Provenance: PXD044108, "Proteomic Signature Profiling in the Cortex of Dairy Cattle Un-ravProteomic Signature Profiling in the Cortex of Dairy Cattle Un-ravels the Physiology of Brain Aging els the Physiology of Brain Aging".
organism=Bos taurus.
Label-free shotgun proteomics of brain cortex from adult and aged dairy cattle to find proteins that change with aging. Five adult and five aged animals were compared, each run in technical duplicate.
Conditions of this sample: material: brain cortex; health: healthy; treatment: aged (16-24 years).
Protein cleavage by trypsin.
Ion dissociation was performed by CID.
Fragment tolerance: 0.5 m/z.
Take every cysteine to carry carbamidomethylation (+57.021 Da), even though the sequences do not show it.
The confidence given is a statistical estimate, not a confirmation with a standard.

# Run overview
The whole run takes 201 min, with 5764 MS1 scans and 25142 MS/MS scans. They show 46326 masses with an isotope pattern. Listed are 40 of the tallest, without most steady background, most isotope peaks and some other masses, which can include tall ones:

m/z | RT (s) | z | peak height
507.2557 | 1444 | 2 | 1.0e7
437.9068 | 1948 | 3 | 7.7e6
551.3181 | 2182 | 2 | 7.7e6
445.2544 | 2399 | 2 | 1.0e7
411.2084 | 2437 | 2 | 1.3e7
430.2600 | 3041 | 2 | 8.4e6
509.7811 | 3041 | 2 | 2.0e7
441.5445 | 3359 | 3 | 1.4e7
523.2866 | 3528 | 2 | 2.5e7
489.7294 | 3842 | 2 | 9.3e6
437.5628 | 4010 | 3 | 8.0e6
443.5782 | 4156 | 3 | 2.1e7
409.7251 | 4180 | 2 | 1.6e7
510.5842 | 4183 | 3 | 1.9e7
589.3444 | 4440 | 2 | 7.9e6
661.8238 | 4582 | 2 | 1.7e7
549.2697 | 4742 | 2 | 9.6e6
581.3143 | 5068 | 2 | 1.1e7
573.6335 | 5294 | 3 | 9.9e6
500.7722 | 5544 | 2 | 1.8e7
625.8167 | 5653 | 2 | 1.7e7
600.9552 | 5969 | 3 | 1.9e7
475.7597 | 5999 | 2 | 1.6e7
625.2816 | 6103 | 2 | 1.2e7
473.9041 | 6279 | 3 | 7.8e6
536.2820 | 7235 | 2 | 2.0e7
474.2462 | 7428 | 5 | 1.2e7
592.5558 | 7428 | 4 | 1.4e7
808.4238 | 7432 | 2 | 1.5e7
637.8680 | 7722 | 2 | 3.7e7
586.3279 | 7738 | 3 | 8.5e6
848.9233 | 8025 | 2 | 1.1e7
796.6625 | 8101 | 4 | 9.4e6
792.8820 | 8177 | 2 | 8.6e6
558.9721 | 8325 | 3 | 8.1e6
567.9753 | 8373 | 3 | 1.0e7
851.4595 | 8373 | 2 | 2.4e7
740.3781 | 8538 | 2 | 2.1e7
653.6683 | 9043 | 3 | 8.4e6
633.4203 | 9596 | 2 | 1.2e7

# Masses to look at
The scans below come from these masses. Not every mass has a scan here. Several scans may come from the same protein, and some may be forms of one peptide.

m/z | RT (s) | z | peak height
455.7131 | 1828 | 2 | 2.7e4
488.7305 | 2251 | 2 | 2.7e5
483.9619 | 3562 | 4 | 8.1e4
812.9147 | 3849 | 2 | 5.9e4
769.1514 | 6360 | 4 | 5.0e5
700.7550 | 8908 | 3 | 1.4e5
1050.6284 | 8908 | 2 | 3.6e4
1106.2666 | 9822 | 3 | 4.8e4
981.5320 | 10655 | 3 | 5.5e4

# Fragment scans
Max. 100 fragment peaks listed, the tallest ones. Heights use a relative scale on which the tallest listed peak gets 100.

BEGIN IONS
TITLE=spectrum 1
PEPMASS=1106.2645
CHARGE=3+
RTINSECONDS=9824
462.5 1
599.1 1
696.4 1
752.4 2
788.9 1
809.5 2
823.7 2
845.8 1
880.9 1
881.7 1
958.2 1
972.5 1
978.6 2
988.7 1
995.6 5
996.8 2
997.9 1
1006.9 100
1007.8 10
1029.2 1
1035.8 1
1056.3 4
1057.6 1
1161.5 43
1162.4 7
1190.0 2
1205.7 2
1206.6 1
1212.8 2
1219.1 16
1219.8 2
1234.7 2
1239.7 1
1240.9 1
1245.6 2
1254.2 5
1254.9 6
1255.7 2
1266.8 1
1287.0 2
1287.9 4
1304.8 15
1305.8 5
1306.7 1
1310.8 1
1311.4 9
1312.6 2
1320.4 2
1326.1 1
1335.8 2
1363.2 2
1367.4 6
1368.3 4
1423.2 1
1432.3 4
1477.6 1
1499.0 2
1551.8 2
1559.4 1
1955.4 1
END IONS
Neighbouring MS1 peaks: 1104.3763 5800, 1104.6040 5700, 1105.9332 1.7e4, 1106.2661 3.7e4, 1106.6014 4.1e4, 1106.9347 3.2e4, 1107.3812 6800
Candidates: {"LVNQQLLADPLVPPQLTIKDFYMTDSISR with an M+1 precursor": 0.75, "LVNQQLLADPLVPPQ[+0.9840]LTIKDFYMTDSISR": 0.15, "anything else": 0.10}
Source protein: NADH-ubiquinone oxidoreductase 75 kDa subunit, mitochondrial (NDUFS1, P15690)
Ions assigned under the best match:
b(9): 995.6
b(9) iso1: 996.8
y(17)(2+): 1006.9
y(18)(2+): 1056.3
y(20)(2+): 1161.5
b(11): 1205.7
b(11) iso1: 1206.6
y(21)(2+): 1219.1
y(10): 1234.7
b(12)-NH3: 1287.9
b(12): 1304.8
b(12) iso1: 1305.8
y(24)(2+): 1367.4

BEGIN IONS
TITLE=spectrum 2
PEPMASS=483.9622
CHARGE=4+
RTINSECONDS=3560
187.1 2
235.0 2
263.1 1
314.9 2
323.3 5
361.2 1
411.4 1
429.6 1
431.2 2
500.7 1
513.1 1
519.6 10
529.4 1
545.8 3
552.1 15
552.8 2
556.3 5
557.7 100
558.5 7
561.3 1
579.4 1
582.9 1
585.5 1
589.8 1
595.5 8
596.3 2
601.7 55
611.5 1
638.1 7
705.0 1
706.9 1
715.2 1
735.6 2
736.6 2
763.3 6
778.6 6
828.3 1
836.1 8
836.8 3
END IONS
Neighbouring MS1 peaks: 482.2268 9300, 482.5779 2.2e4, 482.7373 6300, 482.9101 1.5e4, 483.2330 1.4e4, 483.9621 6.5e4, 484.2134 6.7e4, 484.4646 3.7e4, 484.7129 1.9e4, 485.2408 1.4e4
Candidates: {"MMN[+0.9840]GSHYSYSENRVEK": 0.70, "MMNGSHYSYSEN[+0.9840]RVEK": 0.05, "anything else": 0.25}
Source protein: Parkinson disease protein 7 homolog (PARK7, Q5E946), if the peptide is right
Ions assigned under the best match:
a(2): 235.0
y(5)(2+): 323.3
y(13)(3+): 519.6
y(14)-NH3(3+) or y(14)-H2O(3+): 552.1
y(9)(2+): 556.3
y(14)(3+): 557.7
y(15)-H2O(3+): 595.5
y(15)(3+): 601.7
y(10)(2+): 638.1
y(13)(2+): 778.6
y(14)(2+): 836.1

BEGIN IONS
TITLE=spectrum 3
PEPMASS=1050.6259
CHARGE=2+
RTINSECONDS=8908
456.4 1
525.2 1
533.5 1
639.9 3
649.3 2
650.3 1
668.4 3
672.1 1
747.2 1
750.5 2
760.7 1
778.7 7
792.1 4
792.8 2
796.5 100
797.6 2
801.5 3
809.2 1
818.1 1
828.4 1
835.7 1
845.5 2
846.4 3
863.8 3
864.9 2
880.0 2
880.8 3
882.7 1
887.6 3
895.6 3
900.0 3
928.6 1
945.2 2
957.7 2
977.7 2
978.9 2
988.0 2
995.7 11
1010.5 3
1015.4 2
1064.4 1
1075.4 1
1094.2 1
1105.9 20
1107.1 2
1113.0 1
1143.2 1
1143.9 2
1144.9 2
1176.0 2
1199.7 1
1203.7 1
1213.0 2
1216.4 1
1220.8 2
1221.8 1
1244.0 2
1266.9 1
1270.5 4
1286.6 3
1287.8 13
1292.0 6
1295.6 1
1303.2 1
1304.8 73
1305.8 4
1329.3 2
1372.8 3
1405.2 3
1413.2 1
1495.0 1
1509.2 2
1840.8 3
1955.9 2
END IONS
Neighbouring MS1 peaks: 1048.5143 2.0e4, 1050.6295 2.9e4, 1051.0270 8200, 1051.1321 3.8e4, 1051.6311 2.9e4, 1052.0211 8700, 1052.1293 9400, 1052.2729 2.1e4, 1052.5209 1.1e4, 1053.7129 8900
Candidates: {"LVNQQLLADPLVPPQLTIK": 0.90}
Source protein: NADH-ubiquinone oxidoreductase 75 kDa subunit, mitochondrial (NDUFS1, P15690)
Ions assigned:
a(6): 668.4
y(7)-H2O: 778.7
y(7): 796.5
y(7) iso1: 797.6
b(8)-NH3: 863.8
b(8)-NH3 iso1: 864.9
b(8): 880.8
y(16)(2+): 887.6
y(8): 895.6
b(9): 995.7
y(10): 1105.9
y(10) iso1: 1107.1
b(12)-NH3: 1287.8
y(12): 1292.0
b(12): 1304.8
b(12) iso1: 1305.8

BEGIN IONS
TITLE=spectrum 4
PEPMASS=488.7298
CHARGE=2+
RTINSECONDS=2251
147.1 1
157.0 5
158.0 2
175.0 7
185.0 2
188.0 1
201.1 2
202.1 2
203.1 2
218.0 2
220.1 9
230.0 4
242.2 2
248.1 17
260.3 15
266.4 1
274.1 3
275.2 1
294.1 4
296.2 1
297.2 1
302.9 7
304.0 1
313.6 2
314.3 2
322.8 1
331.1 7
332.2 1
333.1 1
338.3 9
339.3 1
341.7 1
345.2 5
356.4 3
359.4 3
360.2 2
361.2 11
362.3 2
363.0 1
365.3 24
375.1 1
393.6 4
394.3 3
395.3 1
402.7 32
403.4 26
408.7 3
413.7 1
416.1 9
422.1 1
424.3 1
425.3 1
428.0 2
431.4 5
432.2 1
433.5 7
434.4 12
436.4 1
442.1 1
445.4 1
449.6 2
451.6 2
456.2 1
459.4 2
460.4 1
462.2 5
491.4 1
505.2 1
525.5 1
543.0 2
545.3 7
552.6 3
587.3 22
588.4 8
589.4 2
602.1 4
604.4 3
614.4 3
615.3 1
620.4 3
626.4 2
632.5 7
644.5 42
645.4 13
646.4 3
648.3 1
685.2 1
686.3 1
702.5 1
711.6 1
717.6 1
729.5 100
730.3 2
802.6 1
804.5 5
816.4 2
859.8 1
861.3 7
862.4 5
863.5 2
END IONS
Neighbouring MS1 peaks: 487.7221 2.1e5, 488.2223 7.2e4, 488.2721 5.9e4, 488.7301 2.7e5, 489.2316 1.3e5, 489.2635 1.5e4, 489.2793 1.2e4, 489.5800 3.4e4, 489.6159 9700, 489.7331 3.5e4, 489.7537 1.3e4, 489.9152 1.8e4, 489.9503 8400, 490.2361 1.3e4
Candidates: {"CSPSEAAVR": 0.99}
Source protein: Hyaluronan and proteoglycan link protein 1 (HAPLN1, P55252)
Ions assigned:
y(1): 175.0
a(2): 220.1
b(2)-H2O: 230.0
b(2): 248.1
y(2): 274.1
y(7)(2+): 365.3
y(4): 416.1
y(5): 545.3
y(7): 729.5
y(7) iso1: 730.3

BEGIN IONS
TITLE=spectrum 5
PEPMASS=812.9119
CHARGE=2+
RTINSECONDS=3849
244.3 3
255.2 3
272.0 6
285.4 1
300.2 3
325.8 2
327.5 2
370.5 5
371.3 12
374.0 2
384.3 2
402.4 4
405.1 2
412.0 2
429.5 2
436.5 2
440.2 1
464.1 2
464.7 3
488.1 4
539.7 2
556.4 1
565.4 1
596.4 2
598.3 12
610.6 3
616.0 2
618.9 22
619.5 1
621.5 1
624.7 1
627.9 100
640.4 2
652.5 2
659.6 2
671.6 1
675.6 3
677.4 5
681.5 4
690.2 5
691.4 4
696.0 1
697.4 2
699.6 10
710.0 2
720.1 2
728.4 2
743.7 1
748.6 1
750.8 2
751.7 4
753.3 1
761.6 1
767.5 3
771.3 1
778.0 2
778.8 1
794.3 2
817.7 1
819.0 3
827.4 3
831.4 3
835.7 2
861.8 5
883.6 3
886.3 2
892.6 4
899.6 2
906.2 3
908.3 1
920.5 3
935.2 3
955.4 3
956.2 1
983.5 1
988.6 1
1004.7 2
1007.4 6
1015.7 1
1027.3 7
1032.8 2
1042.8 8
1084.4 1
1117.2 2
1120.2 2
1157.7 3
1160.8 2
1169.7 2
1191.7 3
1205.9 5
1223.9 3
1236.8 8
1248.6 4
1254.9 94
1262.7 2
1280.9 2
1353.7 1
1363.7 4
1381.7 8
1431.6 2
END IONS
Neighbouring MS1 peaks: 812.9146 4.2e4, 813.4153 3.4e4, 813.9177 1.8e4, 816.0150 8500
Candidates: {"AEAVPN[+0.9840]SQQTPVGTPK": 0.95}
Source protein: Paralemmin-1 (PALM, F1N3Q4)
Ions assigned:
b(3): 272.0
b(4): 371.3
y(4): 402.4
y(6): 598.3
y(12)-H2O(2+): 618.9
y(12)(2+): 627.9
y(13)(2+): 677.4
y(7)-H2O: 681.5
y(7): 699.6
y(8): 827.4
y(10): 1042.8
y(11): 1157.7
y(12)-H2O: 1236.8
y(12): 1254.9
b(13)-H2O: 1262.7
b(14)-H2O: 1363.7
b(14): 1381.7

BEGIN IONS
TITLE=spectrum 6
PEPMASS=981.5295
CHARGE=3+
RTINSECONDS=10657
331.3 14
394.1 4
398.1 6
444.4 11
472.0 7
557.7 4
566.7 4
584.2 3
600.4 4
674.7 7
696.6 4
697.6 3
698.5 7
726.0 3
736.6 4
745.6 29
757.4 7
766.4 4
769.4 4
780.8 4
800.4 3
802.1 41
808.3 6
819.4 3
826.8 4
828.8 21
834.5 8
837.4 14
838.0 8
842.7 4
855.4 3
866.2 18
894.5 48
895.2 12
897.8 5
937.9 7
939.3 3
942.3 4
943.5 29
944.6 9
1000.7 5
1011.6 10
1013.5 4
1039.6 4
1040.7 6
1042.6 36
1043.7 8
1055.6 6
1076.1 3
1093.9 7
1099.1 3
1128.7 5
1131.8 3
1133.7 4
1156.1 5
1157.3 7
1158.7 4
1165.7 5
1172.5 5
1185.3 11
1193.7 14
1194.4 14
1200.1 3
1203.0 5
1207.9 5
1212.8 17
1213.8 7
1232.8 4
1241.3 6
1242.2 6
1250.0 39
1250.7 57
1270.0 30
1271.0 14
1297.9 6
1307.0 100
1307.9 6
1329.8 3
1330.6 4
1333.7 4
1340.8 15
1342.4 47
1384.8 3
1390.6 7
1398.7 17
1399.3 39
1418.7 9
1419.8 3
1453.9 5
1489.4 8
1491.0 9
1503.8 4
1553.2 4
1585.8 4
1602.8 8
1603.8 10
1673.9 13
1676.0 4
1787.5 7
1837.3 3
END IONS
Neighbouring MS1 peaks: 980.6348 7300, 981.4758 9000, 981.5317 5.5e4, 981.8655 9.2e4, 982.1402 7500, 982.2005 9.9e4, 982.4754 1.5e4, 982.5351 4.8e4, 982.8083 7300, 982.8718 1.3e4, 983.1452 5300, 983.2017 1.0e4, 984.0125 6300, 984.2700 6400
Candidates: {"VAGMLQSFQGNDVAAIAGGLVDAEALIALK": 0.99}
Source protein: NADH-ubiquinone oxidoreductase 75 kDa subunit, mitochondrial (NDUFS1, P15690)
Ions assigned:
y(3): 331.3
y(4): 444.4
b(6): 600.4
b(15)(2+): 745.6
y(7): 757.4
b(16)(2+): 802.1
b(8): 834.5
b(17)(2+): 837.4
b(18)(2+): 866.2
b(19)(2+): 894.5
y(9): 943.5
y(9) iso1: 944.6
b(21)(2+): 1000.7
y(10): 1042.6
y(10) iso1: 1043.7
y(23)(2+): 1128.7
b(11): 1133.7
b(25)(2+): 1193.7
y(12): 1212.8
y(12) iso1: 1213.8
b(26)(2+): 1250.0
y(13): 1270.0
y(13) iso1: 1271.0
b(27)(2+): 1307.0
b(13)-H2O: 1329.8
y(14): 1340.8
b(28)(2+): 1342.4
b(29)(2+): 1398.7
b(14): 1418.7
b(14) iso1: 1419.8
y(15): 1453.9
b(16): 1602.8
b(17): 1673.9

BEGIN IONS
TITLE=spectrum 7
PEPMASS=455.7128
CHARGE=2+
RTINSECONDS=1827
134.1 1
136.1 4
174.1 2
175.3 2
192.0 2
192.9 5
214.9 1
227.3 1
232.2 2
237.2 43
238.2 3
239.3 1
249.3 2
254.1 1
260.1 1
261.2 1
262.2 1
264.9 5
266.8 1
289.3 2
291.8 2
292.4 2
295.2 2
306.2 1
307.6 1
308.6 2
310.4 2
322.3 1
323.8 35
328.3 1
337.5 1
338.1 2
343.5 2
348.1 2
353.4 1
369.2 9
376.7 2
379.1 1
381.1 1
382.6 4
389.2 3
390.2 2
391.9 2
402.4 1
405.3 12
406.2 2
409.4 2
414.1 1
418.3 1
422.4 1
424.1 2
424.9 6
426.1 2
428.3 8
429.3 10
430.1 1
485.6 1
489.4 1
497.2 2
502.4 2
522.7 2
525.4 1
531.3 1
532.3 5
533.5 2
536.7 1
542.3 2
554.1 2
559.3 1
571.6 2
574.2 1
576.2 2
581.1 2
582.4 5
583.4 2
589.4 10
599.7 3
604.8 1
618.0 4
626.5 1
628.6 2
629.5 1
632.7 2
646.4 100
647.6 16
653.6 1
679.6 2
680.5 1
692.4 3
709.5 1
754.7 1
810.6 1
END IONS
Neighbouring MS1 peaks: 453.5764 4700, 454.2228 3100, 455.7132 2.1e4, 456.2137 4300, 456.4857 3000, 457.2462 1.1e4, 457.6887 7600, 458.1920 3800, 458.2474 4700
Candidates: {"TYGGYHGR": 0.99}
Source protein: Hyaluronan and proteoglycan link protein 1 (HAPLN1, P55252)
Ions assigned:
imm. Y: 136.1
y(2): 232.2
a(2): 237.2
y(6)(2+): 323.8
y(3): 369.2
y(7)(2+): 405.3
y(4): 532.3
y(4) iso1: 533.5
b(5): 542.3
y(5): 589.4
y(6): 646.4

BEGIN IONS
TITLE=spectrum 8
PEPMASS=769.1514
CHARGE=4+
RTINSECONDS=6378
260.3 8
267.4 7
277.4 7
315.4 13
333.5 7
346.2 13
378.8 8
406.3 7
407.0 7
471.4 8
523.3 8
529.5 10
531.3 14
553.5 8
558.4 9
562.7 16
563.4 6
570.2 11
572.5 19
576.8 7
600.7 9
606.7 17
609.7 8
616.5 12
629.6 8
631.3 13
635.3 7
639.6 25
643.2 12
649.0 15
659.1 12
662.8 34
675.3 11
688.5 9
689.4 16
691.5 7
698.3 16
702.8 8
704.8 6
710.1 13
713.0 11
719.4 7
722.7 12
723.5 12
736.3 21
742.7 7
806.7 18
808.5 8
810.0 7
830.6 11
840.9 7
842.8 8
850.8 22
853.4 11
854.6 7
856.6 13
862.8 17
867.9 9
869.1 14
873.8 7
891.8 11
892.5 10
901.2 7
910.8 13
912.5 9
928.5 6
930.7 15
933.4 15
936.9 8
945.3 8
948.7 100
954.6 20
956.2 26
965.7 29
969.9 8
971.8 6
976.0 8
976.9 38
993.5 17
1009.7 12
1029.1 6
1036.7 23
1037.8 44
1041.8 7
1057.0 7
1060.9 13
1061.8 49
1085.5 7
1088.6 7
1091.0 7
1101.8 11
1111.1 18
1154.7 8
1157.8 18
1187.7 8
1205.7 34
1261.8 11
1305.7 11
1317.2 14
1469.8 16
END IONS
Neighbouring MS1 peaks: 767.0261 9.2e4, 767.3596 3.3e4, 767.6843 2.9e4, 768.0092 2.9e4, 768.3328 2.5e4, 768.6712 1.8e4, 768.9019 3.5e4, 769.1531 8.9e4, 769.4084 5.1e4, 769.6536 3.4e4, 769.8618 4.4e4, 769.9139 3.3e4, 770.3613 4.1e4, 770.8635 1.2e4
Candidates: not identified

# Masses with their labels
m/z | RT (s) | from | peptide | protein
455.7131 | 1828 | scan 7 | TYGGYHGR | HAPLN1
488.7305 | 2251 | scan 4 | CSPSEAAVR | HAPLN1
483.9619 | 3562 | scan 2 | MMN[+0.9840]GSHYSYSENRVEK (uncertain) | PARK7, if the peptide is right
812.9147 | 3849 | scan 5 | AEAVPN[+0.9840]SQQTPVGTPK | PALM
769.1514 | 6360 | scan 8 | unassigned | -
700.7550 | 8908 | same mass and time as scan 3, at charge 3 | LVNQQLLADPLVPPQLTIK | NDUFS1
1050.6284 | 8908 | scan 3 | LVNQQLLADPLVPPQLTIK | NDUFS1
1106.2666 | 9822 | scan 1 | LVNQQLLADPLVPPQLTIKDFYMTDSISR with an M+1 precursor (uncertain) | NDUFS1
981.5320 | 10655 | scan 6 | VAGMLQSFQGNDVAAIAGGLVDAEALIALK | NDUFS1

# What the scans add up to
- Scans 1, 3 and 6: 3 peptides of NADH-ubiquinone oxidoreductase 75 kDa subunit, mitochondrial (NDUFS1, P15690). These scans cover residues 326-355 and 674-702 of its 727 residues.
- Scans 4 and 7: 2 peptides of Hyaluronan and proteoglycan link protein 1 (HAPLN1, P55252). These scans cover residues 104-111 and 325-333 of its 354 residues.